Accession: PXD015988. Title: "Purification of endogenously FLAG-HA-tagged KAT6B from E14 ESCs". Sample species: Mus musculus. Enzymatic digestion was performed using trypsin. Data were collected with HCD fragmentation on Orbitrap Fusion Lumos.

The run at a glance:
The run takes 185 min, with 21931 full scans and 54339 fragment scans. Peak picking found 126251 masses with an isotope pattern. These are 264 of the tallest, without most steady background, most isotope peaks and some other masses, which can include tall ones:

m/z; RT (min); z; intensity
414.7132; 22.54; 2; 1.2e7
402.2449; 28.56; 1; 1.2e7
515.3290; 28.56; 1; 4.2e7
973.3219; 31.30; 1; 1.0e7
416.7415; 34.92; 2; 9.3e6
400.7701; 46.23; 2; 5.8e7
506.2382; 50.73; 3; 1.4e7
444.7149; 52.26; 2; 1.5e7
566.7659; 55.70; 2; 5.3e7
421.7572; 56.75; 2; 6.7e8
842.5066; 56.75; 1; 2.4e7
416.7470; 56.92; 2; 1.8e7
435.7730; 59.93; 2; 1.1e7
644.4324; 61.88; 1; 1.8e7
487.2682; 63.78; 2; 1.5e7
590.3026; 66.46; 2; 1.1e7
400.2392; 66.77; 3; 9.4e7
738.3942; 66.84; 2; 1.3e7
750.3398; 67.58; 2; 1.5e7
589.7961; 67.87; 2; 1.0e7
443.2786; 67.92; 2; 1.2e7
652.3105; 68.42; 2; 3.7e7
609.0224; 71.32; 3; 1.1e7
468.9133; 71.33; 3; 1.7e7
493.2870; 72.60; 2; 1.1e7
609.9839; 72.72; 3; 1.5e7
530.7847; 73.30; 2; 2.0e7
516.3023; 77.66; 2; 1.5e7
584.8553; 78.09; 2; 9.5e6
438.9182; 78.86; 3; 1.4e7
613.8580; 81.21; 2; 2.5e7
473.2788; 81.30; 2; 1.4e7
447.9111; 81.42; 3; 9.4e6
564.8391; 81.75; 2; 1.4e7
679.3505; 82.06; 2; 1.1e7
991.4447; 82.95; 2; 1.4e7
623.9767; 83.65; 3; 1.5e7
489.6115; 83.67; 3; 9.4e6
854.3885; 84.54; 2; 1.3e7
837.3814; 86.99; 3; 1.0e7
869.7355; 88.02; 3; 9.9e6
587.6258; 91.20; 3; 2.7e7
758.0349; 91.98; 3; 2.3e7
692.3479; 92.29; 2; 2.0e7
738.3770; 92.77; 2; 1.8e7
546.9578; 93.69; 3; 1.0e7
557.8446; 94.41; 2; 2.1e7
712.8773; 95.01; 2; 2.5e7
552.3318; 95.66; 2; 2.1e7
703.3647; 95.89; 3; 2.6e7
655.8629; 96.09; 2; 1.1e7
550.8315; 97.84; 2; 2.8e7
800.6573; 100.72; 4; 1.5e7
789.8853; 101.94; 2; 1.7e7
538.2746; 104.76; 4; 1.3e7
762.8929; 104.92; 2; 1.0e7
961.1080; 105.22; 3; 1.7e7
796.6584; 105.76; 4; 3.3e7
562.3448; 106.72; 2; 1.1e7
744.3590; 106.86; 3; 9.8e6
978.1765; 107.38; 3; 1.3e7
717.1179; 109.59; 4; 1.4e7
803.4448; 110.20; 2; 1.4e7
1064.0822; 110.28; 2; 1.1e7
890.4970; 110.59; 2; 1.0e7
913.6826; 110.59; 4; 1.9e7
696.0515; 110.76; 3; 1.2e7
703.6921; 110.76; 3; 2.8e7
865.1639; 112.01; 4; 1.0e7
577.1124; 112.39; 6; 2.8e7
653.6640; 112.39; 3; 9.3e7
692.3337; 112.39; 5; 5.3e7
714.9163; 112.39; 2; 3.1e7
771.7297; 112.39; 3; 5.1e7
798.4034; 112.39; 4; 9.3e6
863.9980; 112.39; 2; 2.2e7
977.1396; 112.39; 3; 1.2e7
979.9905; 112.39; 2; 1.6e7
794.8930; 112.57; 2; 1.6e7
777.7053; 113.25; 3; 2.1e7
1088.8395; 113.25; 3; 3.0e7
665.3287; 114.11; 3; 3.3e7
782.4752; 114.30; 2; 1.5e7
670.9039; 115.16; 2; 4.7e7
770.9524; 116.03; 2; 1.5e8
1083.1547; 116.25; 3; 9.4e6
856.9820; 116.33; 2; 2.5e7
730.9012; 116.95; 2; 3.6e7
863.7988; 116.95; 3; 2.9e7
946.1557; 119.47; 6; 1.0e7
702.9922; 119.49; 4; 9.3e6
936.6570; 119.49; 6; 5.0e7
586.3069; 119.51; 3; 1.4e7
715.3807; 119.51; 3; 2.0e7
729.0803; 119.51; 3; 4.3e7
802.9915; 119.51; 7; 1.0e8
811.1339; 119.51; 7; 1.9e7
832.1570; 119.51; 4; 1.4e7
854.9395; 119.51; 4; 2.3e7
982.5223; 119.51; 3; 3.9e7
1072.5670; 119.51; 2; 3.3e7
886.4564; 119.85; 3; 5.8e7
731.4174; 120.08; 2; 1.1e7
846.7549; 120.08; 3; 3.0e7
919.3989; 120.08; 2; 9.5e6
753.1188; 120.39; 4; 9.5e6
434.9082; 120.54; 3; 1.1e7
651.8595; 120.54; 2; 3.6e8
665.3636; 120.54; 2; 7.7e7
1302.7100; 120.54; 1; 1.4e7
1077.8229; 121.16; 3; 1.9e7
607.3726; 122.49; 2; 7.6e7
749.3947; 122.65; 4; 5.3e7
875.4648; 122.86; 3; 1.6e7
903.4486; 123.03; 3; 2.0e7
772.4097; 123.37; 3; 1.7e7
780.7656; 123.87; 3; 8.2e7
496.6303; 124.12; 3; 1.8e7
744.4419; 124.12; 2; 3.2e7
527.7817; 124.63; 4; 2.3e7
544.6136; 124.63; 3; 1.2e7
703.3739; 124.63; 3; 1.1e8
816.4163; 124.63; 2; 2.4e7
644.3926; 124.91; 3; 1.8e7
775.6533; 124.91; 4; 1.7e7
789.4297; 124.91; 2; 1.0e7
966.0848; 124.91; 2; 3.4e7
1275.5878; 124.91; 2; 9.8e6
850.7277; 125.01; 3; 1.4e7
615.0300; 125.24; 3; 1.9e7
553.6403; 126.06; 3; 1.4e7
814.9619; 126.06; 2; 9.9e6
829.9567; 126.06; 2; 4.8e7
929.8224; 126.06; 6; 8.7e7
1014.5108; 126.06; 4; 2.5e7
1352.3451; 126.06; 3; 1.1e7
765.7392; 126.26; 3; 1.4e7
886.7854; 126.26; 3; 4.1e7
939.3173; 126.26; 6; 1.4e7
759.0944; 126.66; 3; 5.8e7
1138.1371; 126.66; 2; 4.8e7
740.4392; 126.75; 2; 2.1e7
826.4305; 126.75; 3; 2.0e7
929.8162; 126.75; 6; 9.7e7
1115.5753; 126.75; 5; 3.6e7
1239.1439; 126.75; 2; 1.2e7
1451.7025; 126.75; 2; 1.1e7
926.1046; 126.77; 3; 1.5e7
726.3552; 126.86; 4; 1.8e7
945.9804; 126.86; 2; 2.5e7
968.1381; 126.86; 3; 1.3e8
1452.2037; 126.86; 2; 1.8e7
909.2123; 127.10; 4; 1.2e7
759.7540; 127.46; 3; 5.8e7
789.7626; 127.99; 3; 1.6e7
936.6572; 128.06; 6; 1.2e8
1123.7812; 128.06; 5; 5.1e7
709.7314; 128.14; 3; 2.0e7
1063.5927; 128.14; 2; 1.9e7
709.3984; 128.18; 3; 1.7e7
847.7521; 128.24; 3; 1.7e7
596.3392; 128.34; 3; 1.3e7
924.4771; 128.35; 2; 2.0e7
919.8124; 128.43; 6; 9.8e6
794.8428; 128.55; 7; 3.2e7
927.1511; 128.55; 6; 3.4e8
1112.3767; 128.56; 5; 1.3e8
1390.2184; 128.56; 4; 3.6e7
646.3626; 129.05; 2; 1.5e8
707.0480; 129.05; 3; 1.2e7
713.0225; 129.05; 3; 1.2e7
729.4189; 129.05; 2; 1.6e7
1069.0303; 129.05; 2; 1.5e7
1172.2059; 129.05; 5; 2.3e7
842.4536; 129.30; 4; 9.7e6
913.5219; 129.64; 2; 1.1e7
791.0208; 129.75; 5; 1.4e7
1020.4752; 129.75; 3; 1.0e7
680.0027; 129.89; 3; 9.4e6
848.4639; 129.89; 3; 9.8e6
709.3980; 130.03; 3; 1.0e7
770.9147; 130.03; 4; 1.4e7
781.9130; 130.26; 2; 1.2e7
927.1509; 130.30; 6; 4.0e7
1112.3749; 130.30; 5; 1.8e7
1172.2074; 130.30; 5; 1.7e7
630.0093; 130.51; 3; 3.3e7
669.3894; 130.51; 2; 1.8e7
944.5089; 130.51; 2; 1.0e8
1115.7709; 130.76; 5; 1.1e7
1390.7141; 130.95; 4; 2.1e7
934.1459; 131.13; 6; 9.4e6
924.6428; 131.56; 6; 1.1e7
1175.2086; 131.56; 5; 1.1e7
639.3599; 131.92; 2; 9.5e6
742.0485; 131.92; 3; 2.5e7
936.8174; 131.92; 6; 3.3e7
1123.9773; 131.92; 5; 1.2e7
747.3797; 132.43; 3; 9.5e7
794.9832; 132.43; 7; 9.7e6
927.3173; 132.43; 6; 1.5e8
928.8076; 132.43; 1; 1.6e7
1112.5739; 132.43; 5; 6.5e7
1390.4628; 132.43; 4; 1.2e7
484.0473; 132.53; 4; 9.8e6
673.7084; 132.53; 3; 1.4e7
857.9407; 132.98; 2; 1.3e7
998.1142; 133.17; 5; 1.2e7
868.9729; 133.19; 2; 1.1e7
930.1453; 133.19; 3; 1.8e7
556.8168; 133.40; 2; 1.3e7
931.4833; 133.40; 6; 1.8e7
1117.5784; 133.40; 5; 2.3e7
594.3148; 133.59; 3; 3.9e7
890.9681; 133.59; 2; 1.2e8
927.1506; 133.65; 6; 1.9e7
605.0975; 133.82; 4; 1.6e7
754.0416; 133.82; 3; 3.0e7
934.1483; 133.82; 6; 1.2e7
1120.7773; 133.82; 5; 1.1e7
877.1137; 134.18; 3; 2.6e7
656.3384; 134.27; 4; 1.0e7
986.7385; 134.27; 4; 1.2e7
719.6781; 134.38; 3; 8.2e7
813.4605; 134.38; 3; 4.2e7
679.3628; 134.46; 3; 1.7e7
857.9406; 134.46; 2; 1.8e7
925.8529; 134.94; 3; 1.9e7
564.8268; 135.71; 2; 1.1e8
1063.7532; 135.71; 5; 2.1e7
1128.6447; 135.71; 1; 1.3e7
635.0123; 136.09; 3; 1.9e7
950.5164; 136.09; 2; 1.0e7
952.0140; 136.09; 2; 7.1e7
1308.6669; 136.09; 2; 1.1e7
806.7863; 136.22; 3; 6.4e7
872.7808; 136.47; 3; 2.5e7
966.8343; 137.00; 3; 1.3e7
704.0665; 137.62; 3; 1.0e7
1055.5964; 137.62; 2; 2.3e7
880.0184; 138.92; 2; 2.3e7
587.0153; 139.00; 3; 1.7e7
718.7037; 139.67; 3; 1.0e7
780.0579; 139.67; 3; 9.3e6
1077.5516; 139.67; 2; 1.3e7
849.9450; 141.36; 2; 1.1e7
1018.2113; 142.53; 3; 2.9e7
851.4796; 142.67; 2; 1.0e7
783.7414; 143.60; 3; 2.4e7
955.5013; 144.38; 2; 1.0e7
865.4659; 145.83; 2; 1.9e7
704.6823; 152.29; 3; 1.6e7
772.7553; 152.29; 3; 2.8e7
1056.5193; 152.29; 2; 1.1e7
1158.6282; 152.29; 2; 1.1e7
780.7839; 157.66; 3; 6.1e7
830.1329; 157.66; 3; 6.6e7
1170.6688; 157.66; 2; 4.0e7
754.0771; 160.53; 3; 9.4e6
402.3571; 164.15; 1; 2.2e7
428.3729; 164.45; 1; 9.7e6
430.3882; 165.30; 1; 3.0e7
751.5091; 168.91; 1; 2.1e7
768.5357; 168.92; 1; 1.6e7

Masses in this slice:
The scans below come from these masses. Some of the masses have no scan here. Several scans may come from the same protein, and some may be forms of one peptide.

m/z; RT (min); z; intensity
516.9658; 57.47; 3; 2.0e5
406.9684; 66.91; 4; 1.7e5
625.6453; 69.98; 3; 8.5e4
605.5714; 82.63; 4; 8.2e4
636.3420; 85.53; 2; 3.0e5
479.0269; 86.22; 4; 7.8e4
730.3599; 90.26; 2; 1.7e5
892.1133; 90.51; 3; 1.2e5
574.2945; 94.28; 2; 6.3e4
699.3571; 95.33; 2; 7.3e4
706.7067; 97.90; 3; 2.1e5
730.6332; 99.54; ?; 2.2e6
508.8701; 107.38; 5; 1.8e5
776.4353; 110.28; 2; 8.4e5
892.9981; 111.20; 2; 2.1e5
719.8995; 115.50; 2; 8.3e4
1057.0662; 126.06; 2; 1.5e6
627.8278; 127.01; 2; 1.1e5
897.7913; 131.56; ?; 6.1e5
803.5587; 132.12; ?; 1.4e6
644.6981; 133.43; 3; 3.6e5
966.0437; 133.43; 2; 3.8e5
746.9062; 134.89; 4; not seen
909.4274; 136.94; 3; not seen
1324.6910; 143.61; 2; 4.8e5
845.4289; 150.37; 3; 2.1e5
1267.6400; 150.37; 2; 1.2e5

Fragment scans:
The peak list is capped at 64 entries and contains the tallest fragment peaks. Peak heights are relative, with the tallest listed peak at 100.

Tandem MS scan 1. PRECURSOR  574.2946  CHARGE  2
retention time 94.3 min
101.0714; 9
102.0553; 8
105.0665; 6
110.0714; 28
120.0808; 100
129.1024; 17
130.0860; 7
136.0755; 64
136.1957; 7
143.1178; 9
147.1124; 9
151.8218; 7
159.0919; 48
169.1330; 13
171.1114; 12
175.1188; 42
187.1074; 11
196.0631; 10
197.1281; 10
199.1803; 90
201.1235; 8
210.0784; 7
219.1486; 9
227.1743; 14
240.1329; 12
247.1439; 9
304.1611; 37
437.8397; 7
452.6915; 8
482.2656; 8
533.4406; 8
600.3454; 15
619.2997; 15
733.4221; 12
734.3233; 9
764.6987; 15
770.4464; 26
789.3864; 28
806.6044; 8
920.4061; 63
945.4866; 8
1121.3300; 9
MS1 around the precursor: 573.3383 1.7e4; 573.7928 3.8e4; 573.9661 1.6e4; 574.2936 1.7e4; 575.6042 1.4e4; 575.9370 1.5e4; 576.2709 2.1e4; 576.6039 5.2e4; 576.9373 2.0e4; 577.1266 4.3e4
Peak assignments: none
Shortlist: not identified

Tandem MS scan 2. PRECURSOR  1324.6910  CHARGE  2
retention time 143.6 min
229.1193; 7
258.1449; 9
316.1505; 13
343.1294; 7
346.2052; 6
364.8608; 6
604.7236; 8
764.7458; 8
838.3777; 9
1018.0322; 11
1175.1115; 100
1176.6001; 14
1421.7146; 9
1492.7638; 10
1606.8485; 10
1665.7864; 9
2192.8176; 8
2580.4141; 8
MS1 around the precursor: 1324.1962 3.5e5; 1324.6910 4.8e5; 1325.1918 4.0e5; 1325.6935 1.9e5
Peak assignments:
258.14,y2-H2O
1421.71,b12
1492.76,b13
Shortlist: {"TFVTYTVYVSM[Oxidation]IALERPDLREK selected as M+1": "55%"}
From: 26S proteasome non-ATPase regulatory subunit 6 (Psmd6, Q99JI4), if the peptide is right

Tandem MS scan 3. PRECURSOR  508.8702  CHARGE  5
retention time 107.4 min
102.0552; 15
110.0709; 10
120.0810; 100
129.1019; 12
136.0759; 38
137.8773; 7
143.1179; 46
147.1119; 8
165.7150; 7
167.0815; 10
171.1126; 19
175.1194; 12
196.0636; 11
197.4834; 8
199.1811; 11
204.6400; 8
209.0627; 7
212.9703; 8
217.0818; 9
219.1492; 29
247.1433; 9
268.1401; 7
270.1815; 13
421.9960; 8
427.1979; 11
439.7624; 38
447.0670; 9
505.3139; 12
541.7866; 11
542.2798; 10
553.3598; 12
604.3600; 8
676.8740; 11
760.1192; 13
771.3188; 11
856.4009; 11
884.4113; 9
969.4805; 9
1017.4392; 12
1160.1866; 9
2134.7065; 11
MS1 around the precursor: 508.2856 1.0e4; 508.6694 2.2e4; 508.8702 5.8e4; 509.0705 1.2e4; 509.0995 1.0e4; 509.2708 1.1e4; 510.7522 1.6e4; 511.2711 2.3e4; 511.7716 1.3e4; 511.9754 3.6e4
Peak assignments: none
Shortlist: no confident match

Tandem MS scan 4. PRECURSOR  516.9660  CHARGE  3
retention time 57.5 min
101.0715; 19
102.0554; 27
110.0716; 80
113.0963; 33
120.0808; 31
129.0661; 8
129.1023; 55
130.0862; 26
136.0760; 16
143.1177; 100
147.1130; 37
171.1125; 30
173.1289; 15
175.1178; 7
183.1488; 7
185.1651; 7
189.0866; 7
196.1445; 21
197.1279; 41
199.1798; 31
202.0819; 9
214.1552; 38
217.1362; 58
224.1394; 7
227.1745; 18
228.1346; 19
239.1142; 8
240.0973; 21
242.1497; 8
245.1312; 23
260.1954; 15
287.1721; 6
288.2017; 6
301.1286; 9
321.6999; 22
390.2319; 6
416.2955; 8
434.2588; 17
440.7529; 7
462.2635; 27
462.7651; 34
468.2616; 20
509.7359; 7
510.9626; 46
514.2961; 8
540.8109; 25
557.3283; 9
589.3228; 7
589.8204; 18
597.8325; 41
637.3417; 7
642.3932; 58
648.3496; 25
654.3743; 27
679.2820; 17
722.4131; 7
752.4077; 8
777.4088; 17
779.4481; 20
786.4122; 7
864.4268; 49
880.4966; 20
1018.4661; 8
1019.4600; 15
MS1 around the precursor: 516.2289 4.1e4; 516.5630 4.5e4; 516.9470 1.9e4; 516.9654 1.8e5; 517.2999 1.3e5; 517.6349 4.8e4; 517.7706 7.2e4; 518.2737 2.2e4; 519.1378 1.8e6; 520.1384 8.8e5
Peak assignments:
101.07,a1
102.06,Imm-E
110.07,Imm-H
129.10,y1-H2O
130.09,y1-NH3
147.11,y1
214.16,a2
224.14,b2-H2O
242.15,b2
321.70,y5 2+
390.23,y6 2+
416.30,y3
440.75,y7 2+
510.96,parent-H2O 3+
540.81,y9 2+
589.32,y10-NH3 2+
597.83,y10 2+
642.39,y5
654.37,y11 2+
779.45,y6
880.50,y7
Shortlist: {"QLLNSITHPEIRK": "99%"}
From: Dephospho-CoA kinase domain-containing protein (Dcakd, Q8BHC4)

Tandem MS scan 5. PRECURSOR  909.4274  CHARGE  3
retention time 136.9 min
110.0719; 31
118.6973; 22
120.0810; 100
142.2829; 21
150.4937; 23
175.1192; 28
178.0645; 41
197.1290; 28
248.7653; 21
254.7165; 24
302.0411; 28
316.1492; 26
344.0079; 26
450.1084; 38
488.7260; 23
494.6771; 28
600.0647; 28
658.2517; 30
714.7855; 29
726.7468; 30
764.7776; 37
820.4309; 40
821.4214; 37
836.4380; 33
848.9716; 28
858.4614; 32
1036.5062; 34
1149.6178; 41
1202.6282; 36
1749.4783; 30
Peak assignments:
110.07,Imm-H
120.08,Imm-F
450.11,b3
494.68,b8 2+
836.44,y7
1149.62,y10
1202.63,y21 2+
Shortlist: {"C[Carbamidomethyl]C[Carbamidomethyl]EAVC[Carbamidomethyl]AHLVDLFLAEEIFQTAK selected as M+2": "55%"}
From: Germinal-center associated nuclear protein (Mcm3ap, Q9WUU9), if the peptide is right

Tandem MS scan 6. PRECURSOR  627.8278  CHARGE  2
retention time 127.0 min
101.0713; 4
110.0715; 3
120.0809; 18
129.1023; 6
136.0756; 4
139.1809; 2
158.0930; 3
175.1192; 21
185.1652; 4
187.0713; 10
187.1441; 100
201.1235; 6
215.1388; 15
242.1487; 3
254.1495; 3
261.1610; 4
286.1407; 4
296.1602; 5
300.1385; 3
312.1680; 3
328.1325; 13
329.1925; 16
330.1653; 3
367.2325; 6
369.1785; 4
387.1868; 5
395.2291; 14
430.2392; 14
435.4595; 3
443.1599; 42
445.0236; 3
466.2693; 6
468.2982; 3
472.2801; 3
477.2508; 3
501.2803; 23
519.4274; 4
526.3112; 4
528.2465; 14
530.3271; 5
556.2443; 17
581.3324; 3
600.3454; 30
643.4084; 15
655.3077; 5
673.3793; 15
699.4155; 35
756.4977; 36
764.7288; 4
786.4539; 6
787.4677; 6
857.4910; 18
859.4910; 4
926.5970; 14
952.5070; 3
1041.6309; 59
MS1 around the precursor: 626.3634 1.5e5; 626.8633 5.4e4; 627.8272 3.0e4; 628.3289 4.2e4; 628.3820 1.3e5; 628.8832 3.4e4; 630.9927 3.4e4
Peak assignments:
158.09,y1-NH3
175.12,y1
300.14,a3
312.17,y3-NH3
328.13,b3
329.19,y3
430.24,y4
443.16,b4
501.28,y5
528.25,a5
556.24,b5
600.35,y6
655.31,b6
699.42,y7
Shortlist: {"C[Pyro-carbamidomethyl]LADIVVATPGR": "70%"}
From: ATP-dependent RNA helicase DDX51 (Ddx51, Q6P9R1), if the peptide is right

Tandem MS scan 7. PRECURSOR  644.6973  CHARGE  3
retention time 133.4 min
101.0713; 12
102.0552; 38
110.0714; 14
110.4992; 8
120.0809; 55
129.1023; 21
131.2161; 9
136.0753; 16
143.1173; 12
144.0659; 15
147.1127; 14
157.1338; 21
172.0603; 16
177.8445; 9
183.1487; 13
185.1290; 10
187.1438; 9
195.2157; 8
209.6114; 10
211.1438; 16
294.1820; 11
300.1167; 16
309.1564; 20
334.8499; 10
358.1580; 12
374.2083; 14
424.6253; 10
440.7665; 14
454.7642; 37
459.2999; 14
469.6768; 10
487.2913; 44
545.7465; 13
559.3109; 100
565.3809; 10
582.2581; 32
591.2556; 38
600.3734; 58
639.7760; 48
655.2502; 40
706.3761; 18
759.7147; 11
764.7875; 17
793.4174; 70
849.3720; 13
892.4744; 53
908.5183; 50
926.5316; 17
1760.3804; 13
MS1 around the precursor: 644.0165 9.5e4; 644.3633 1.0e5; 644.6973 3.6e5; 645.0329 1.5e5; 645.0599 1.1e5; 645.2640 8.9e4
Peak assignments:
101.07,Imm-Q
120.08,Imm-F
129.10,y1-H2O
136.08,Imm-Y
147.11,y1
183.15,a2
211.14,b2
300.12,internal PDS
374.21,internal PLY
487.29,b4
559.31,y5
600.37,b5
706.38,y6
793.42,y7
892.47,y8
908.52,b8-H2O
926.53,b8
Shortlist: {"LPLYLPQTLVSFPDSIK selected as M+1": "90%"}
From: Germinal-center associated nuclear protein (Mcm3ap, Q9WUU9)

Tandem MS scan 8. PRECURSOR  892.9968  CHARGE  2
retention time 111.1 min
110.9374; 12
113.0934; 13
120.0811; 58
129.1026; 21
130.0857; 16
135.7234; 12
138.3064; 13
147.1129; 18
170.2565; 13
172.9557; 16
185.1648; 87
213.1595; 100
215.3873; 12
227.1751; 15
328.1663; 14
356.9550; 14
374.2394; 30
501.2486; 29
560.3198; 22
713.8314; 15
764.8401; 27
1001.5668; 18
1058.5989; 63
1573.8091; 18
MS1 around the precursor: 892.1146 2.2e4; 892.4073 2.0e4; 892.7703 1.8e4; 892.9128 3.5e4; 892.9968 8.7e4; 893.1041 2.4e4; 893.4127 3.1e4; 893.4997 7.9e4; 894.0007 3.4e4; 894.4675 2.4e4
Peak assignments:
129.10,y1-H2O
130.09,y1-NH3
147.11,y1
185.16,a2
213.16,b2
227.18,internal LL
374.24,y3
560.32,y4
1058.60,y9
Shortlist: {"VLLGSEQGSLQLWNIK": "90%"}
From: WD repeat domain 36 (Wdr36, Q3TAQ9)

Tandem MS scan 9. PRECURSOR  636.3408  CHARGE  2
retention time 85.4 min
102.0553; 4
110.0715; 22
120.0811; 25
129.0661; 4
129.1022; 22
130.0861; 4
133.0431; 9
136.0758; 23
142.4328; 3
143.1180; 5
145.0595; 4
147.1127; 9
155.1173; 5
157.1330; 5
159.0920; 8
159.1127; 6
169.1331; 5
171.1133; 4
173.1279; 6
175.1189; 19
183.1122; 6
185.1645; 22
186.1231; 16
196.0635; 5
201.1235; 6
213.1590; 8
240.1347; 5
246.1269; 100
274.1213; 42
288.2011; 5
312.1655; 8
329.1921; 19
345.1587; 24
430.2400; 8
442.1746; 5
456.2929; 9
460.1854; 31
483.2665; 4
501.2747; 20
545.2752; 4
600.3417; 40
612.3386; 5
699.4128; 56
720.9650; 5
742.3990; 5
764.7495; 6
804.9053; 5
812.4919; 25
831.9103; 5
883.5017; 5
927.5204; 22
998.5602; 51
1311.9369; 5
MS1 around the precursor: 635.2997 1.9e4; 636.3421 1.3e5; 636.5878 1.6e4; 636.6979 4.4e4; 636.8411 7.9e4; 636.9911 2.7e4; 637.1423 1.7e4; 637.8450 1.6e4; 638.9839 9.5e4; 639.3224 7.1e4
Peak assignments:
133.04,a1
143.12,internal VA-CO
171.11,internal VA
175.12,y1
185.16,internal IV-CO
213.16,internal IV
246.13,a2
274.12,b2
312.17,y3-NH3
329.19,y3
345.16,b3
430.24,y4
442.17,b4-H2O
460.19,b4
483.27,y5-H2O
501.27,y5
600.34,y6
699.41,y7
812.49,y8
927.52,y9
998.56,y10
Shortlist: {"C[Carbamidomethyl]LADIVVATPGR": "99%"}
From: ATP-dependent RNA helicase DDX51 (Ddx51, Q6P9R1)

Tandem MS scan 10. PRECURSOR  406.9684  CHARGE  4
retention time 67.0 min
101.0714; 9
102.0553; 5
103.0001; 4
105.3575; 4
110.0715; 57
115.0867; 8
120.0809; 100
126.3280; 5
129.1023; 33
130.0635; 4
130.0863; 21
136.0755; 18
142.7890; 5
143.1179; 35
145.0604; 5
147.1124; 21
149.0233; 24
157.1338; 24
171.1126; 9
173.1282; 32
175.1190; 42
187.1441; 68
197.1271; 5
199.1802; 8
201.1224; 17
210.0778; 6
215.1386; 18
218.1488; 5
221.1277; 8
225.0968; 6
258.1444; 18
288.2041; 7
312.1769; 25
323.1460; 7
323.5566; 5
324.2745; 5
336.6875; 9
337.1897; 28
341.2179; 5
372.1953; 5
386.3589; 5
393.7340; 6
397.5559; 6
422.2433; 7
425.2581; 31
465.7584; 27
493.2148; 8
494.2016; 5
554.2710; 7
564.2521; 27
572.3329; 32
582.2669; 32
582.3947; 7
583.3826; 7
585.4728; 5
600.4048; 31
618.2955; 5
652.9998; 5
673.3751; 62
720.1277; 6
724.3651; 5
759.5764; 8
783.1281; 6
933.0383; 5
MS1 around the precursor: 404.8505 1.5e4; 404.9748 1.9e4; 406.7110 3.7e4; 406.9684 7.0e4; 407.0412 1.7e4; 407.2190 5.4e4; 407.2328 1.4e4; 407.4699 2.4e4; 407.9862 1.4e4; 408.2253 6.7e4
Peak assignments:
110.07,Imm-H
120.08,Imm-F
143.12,internal GL-CO
145.06,internal SG
171.11,internal GL
173.13,internal IS-CO
175.12,y1
187.14,internal LT-CO
197.13,internal LT-H2O
201.12,internal IS
215.14,internal LT
225.10,internal HS
258.14,internal ISG
312.18,y2
323.15,b3
337.19,y5 2+
393.73,y6 2+
422.24,y7 2+
425.26,y3
465.76,y8 2+
493.21,b5-H2O
494.20,b5-NH3
564.25,b6-H2O
572.33,y4
582.27,b6
673.38,y5
Shortlist: {"NAHSTAISGLTFLHR": "99%"}
From: WD repeat domain 36 (Wdr36, Q3TAQ9)

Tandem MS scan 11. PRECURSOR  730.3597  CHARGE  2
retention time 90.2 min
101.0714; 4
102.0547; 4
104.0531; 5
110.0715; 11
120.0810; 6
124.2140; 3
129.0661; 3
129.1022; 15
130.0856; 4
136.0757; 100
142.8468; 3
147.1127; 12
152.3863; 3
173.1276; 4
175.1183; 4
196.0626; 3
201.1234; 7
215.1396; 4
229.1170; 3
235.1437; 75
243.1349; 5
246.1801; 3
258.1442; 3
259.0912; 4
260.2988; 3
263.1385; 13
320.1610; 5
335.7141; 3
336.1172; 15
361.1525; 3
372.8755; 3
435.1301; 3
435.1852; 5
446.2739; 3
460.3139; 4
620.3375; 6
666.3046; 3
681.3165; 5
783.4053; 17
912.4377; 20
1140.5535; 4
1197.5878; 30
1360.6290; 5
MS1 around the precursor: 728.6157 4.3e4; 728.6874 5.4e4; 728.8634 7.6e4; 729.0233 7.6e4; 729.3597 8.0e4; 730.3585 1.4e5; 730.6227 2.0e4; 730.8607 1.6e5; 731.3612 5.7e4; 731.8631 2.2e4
Peak assignments:
102.05,Imm-E
129.10,y1-H2O
130.09,y1-NH3
136.08,Imm-Y
147.11,y1
173.13,internal SI-CO
201.12,internal SI
215.14,internal IE-CO
229.12,internal DI
235.14,a2
243.13,internal IE
263.14,b2
320.16,b3
336.12,internal YGD
361.15,internal C[Carbamidomethyl]SI
435.19,b4
460.31,y4
620.34,y5
783.41,y6
912.44,y7
1140.55,y9
1197.59,y10
1360.63,y11
Shortlist: {"VYGDIEYC[Carbamidomethyl]SIIK": "99%"}
From: RNA-binding protein 45 (Rbm45, Q8BHN5)

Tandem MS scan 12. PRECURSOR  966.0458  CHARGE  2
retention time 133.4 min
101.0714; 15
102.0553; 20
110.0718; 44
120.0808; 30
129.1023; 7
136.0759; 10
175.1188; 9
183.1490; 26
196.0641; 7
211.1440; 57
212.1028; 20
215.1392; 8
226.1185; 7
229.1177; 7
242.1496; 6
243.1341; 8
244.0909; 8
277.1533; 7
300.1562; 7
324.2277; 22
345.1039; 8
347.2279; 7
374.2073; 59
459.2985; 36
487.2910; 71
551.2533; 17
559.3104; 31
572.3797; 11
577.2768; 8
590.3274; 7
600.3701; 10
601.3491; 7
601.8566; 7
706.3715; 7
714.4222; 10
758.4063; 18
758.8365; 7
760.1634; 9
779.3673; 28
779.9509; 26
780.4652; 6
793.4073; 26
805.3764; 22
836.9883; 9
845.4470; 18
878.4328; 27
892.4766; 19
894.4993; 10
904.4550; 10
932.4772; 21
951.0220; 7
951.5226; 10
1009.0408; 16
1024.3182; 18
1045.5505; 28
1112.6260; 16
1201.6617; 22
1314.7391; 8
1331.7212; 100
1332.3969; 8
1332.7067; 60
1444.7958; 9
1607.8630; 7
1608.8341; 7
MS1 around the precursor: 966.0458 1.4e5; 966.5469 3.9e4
Peak assignments:
101.07,Imm-Q
120.08,Imm-F
129.10,y1-H2O
136.08,Imm-Y
183.15,a2
211.14,b2
324.23,b3
347.23,y3
374.21,internal PLY
459.30,a4
487.29,b4
559.31,y5
572.38,a5
600.37,b5
706.37,y6
793.41,y7
892.48,y8
1331.72,y12
1444.80,y13
1607.86,y14
Shortlist: {"LPLYLPQTLVSFPDSIK": "99%"}
From: Germinal-center associated nuclear protein (Mcm3ap, Q9WUU9)

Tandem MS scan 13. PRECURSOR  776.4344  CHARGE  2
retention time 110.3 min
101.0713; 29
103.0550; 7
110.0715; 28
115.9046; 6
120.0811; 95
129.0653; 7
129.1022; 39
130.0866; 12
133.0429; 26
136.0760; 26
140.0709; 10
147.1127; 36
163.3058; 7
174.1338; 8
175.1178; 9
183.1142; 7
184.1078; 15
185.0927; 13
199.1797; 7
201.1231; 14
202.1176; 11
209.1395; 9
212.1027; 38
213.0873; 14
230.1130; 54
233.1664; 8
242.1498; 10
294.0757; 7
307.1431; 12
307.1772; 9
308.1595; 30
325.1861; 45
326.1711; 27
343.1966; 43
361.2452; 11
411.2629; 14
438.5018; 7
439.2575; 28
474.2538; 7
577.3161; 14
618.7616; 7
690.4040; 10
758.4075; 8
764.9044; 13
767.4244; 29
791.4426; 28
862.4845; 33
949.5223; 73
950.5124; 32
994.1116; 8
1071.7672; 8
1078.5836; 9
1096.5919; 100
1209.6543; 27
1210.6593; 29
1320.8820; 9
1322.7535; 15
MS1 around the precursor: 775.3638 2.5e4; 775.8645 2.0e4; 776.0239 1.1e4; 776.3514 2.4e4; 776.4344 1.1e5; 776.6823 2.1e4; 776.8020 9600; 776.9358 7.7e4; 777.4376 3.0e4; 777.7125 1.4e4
Peak assignments:
101.07,a1
120.08,Imm-F
129.10,y1-H2O
130.09,y1-NH3
147.11,y1
202.12,a2
212.10,b2-H2O
213.09,b2-NH3
230.11,b2
325.19,b3-H2O
326.17,b3-NH3
343.20,b3
361.25,y3
439.26,b4-NH3
577.32,y5
690.40,y6
767.42,parent-H2O 2+
791.44,y7
862.48,y8
949.52,y9
1078.58,y10-H2O
1096.59,y10
1209.65,y11
1210.66,y11 M+1
1322.75,y12
Shortlist: {"QTLLFSATLTDTLK": "99%"}
From: Probable ATP-dependent RNA helicase DDX49 (Ddx49, Q4FZF3)

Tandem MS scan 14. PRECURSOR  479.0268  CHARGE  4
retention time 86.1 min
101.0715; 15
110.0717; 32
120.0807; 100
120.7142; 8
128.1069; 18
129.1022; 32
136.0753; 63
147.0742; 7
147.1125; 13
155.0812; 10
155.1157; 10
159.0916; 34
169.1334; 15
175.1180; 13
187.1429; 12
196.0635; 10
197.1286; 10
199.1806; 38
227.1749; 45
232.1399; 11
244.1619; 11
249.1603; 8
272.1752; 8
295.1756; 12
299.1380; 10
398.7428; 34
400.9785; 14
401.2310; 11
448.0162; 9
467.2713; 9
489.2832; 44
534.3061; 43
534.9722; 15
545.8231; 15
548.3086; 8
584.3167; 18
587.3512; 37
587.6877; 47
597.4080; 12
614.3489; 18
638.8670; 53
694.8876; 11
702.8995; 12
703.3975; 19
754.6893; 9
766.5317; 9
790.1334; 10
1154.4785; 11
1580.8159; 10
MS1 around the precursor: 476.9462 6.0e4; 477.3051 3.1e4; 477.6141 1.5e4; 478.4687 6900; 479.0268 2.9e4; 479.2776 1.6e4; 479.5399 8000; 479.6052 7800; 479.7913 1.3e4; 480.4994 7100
Peak assignments:
101.07,a1
110.07,Imm-H
159.09,Imm-W
175.12,y1
232.14,y2
295.18,b3-H2O
400.98,y13 4+
401.23,y13 4+ M+1
489.28,y8 2+
534.31,y13 3+
545.82,y9 2+
587.35,y5
638.87,y10 2+
702.90,y11 2+
703.40,y11 2+ M+1
Shortlist: {"QALPVQWLHRPLLEGR": "99%"}
From: E3 ubiquitin-protein ligase listerin (Ltn1, Q6A009)

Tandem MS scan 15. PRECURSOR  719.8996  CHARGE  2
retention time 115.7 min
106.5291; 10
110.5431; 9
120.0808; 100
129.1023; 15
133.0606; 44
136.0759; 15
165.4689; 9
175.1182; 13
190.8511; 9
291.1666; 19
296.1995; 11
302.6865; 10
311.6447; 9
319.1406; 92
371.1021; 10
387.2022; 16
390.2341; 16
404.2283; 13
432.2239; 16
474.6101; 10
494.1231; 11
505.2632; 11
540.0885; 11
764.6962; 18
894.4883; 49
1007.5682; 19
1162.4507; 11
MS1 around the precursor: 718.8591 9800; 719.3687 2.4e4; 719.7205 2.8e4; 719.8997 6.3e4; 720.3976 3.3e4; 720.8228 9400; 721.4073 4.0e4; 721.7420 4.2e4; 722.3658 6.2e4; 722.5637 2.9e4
Peak assignments:
120.08,Imm-F
129.10,y1-H2O
136.08,Imm-Y
291.17,y3
319.14,b3
390.23,y4
404.23,a4
432.22,b4
505.26,internal IEVY
894.49,y8
1007.57,y9
Shortlist: {"FGNLIEVYLVSGK": "90%"}
From: RNA-binding protein 45 (Rbm45, Q8BHN5)

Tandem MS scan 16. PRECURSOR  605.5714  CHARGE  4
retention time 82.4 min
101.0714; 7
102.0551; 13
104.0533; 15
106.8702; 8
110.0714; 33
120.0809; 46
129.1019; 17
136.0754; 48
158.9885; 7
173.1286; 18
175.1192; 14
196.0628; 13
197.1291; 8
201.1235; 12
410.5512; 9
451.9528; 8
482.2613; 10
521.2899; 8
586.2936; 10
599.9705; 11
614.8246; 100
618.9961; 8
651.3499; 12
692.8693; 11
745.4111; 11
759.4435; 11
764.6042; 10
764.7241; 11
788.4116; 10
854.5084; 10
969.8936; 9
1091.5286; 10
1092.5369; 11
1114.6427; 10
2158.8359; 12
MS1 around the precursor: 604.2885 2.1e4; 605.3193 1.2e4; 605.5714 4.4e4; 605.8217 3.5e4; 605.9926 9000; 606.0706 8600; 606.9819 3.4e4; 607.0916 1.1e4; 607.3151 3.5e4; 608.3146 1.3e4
Peak assignments:
101.07,Imm-Q
102.06,Imm-E
104.05,Imm-M
110.07,Imm-H
120.08,Imm-F
175.12,y1
197.13,internal VP
482.26,b8 2+
614.82,y10 2+
651.35,y5
692.87,y12 2+
788.41,y6
Shortlist: {"KFLQMVSEAGVPELTHHEIPR selected as M+1": "90%"}
From: ATP-dependent RNA helicase DDX51 (Ddx51, Q6P9R1)

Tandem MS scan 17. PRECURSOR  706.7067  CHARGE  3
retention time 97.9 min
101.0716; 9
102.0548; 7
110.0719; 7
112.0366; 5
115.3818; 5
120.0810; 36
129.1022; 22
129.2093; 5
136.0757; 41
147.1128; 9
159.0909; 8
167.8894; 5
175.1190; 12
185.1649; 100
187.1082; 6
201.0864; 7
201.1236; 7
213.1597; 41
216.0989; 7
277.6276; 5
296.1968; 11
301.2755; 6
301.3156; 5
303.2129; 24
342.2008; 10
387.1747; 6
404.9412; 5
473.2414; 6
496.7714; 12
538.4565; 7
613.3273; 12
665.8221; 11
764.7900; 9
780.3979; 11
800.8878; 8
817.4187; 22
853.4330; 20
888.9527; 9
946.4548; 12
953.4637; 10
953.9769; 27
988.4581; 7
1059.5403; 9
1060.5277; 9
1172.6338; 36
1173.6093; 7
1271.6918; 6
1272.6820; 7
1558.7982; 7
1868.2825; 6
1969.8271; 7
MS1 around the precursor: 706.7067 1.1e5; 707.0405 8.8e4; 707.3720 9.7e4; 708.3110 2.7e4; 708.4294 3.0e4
Peak assignments:
102.05,Imm-E
120.08,Imm-F
129.10,y1-H2O
147.11,y1
185.16,a2
201.09,internal EA
213.16,b2
303.21,y2
342.20,b3
817.42,y7
853.43,y15 2+
888.95,y16 2+
946.45,y8
953.46,y17 2+
1059.54,y9
1172.63,b11
1271.69,y11
1558.80,y14
Shortlist: {"IVEAFGTEVLLENGDIDRK": "99%"}
From: Dephospho-CoA kinase domain-containing protein (Dcakd, Q8BHC4)

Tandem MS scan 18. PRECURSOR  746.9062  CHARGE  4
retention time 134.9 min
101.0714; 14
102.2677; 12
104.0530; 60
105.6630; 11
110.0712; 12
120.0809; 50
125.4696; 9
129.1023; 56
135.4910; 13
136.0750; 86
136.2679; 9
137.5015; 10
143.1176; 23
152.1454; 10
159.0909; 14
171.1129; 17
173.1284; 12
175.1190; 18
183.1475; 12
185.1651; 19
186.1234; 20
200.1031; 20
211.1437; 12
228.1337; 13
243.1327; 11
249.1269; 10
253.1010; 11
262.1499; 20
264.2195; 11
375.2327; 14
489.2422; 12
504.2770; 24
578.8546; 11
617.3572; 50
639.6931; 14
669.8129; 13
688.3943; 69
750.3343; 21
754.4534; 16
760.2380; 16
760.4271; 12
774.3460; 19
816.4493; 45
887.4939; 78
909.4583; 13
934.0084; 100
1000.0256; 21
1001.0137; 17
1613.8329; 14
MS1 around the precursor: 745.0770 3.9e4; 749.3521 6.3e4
Peak assignments:
101.07,Imm-Q
104.05,Imm-M
143.12,internal LG-CO
171.11,internal LG
175.12,y1
183.15,internal PL-CO
185.17,a2
186.12,internal GK
200.10,internal AQ
211.14,internal PL
243.13,internal LE
262.15,y2
375.23,y3
504.28,y4
617.36,y5
688.39,y6
816.45,y7
887.49,y8
934.01,b18 2+
Shortlist: {"VLGKPLGLKDC[Carbamidomethyl]IIVGGMDMVAQALELSR selected as M+1": "90%"}
From: Probable ATP-dependent RNA helicase DDX49 (Ddx49, Q4FZF3)

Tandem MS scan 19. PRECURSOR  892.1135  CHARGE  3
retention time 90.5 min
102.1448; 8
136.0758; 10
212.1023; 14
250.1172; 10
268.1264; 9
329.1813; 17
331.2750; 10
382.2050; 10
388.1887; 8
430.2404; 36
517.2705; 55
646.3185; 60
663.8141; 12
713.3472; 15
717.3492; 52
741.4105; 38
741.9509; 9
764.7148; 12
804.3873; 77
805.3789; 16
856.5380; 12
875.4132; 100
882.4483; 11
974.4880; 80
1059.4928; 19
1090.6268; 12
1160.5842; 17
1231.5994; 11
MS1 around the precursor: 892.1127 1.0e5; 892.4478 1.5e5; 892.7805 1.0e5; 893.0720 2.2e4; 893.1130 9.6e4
Peak assignments:
212.10,b3-H2O
329.18,b4
382.21,b5-H2O
430.24,y4
517.27,y5
646.32,y6
717.35,y7
804.39,y8
875.41,y9
974.49,y10
1059.49,b12
1160.58,y12
Shortlist: {"GTAVASAQANSTPTSVASVVASAESPASR": "90%"}
From: Transcriptional repressor p66 alpha (Gatad2a, Q8CHY6)

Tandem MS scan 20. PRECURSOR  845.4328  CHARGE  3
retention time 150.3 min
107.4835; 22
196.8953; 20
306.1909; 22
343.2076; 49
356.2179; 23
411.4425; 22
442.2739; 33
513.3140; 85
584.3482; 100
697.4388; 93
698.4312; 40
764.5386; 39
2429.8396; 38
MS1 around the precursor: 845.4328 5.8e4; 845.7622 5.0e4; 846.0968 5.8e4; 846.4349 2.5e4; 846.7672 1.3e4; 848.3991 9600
Peak assignments:
343.21,y3
356.22,b3
442.27,y4
513.31,y5
584.35,y6
697.44,y7
Shortlist: {"LLEQGC[Carbamidomethyl]TDFTTDLETILAAVPAR": "90%"}
From: Probable ATP-dependent RNA helicase DDX49 (Ddx49, Q4FZF3)

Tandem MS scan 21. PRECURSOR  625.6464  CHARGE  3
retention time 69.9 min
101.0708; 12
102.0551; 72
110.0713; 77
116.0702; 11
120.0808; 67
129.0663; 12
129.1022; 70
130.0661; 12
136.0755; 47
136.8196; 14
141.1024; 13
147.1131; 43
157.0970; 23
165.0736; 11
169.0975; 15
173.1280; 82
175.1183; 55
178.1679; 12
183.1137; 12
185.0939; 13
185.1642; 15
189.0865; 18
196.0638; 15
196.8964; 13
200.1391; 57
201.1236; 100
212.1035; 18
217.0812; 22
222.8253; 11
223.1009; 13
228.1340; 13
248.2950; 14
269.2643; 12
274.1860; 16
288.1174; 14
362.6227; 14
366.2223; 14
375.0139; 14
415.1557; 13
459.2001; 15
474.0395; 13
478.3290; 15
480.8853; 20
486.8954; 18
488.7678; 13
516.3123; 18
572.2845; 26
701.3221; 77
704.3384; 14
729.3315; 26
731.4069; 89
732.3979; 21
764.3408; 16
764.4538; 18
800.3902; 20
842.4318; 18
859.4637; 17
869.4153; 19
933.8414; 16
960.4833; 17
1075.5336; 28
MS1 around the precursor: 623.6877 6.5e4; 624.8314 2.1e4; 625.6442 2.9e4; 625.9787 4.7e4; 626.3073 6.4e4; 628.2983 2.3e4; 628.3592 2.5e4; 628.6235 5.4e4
Peak assignments:
101.07,Imm-Q
102.06,Imm-E
110.07,Imm-H
136.08,Imm-Y
175.12,y1
274.19,y2
459.20,b4
516.31,y4
572.28,b5
701.32,b6
731.41,y6
800.39,b7
842.43,y7-NH3
859.46,y7
869.42,b8-H2O
1075.53,y9
Shortlist: {"HTGYLEVSEQSQELVR": "99%"}
From: tRNA methyltransferase 10 homolog C (Trmt10c, Q3UFY8)

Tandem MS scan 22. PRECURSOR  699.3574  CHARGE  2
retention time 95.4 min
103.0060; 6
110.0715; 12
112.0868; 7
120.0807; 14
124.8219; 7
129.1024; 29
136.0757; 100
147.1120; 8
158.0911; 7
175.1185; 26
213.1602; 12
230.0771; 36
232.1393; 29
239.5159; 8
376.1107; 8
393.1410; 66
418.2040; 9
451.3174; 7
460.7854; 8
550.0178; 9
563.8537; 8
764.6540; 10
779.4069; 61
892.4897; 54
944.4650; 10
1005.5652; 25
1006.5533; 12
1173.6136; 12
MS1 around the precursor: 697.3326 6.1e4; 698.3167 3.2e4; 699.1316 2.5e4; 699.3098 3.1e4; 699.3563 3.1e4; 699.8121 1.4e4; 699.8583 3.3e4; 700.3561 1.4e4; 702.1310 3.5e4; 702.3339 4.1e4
Peak assignments:
112.09,Imm-R-NH3
136.08,Imm-Y
158.09,y1-NH3
175.12,y1
230.08,b2
232.14,y2
376.11,b3-NH3
393.14,b3
779.41,y7
892.49,y8
1005.57,y9
Shortlist: {"NDYLIGEVYVGR": "99%"}
From: E3 ubiquitin-protein ligase listerin (Ltn1, Q6A009)

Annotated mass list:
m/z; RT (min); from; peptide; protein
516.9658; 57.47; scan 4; QLLNSITHPEIRK; Dcakd
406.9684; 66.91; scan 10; NAHSTAISGLTFLHR; Wdr36
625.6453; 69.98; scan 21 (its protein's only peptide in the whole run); HTGYLEVSEQSQELVR; Trmt10c (rests on one peptide)
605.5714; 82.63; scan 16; KFLQMVSEAGVPELTHHEIPR selected as M+1; Ddx51
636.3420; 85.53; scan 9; C[Carbamidomethyl]LADIVVATPGR; Ddx51
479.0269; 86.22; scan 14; QALPVQWLHRPLLEGR; Ltn1
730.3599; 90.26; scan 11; VYGDIEYC[Carbamidomethyl]SIIK; Rbm45
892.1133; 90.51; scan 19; GTAVASAQANSTPTSVASVVASAESPASR; Gatad2a
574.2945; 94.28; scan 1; unknown; -
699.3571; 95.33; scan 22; NDYLIGEVYVGR; Ltn1
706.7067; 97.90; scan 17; IVEAFGTEVLLENGDIDRK; Dcakd
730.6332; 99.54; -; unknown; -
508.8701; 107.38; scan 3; unknown; -
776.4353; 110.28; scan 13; QTLLFSATLTDTLK; Ddx49
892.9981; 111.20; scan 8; VLLGSEQGSLQLWNIK; Wdr36
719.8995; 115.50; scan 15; FGNLIEVYLVSGK; Rbm45
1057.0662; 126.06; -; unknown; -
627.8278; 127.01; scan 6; C[Pyro-carbamidomethyl]LADIVVATPGR (uncertain); Ddx51, if the peptide is right
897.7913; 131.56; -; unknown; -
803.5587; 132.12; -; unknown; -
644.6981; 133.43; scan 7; LPLYLPQTLVSFPDSIK selected as M+1; Mcm3ap
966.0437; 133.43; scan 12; LPLYLPQTLVSFPDSIK; Mcm3ap
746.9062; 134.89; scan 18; VLGKPLGLKDC[Carbamidomethyl]IIVGGMDMVAQALELSR selected as M+1; Ddx49
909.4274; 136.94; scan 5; C[Carbamidomethyl]C[Carbamidomethyl]EAVC[Carbamidomethyl]AHLVDLFLAEEIFQTAK selected as M+2 (uncertain); Mcm3ap, if the peptide is right
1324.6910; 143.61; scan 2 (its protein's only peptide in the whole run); TFVTYTVYVSM[Oxidation]IALERPDLREK selected as M+1 (uncertain); Psmd6, if the peptide is right (rests on one peptide)
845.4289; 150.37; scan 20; LLEQGC[Carbamidomethyl]TDFTTDLETILAAVPAR; Ddx49
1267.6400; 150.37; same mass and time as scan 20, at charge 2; LLEQGC[Carbamidomethyl]TDFTTDLETILAAVPAR; Ddx49

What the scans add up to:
- Scans 4 and 17: 2 peptides of Dephospho-CoA kinase domain-containing protein (Dcakd, Q8BHC4). These scans cover residues 49-67 and 81-93 of its 231 residues.
- Scans 8 and 10: 2 peptides of WD repeat domain 36 (Wdr36, Q3TAQ9). These scans cover residues 167-182 and 277-291 of its 899 residues.
- Scans 9 and 16: 2 peptides of ATP-dependent RNA helicase DDX51 (Ddx51, Q6P9R1). These scans cover residues 310-321 and 589-609 of its 639 residues. Scan 6 may belong here too.
- Scans 11 and 15: 2 peptides of RNA-binding protein 45 (Rbm45, Q8BHN5). These scans cover residues 142-153 and 415-427 of its 476 residues.
- Scans 13, 18 and 20: 3 peptides of Probable ATP-dependent RNA helicase DDX49 (Ddx49, Q4FZF3). These scans cover residues 92-119, 157-179 and 181-194 of its 480 residues.
- Scans 14 and 22: 2 peptides of E3 ubiquitin-protein ligase listerin (Ltn1, Q6A009). These scans cover residues 783-794 and 958-973 of its 1767 residues.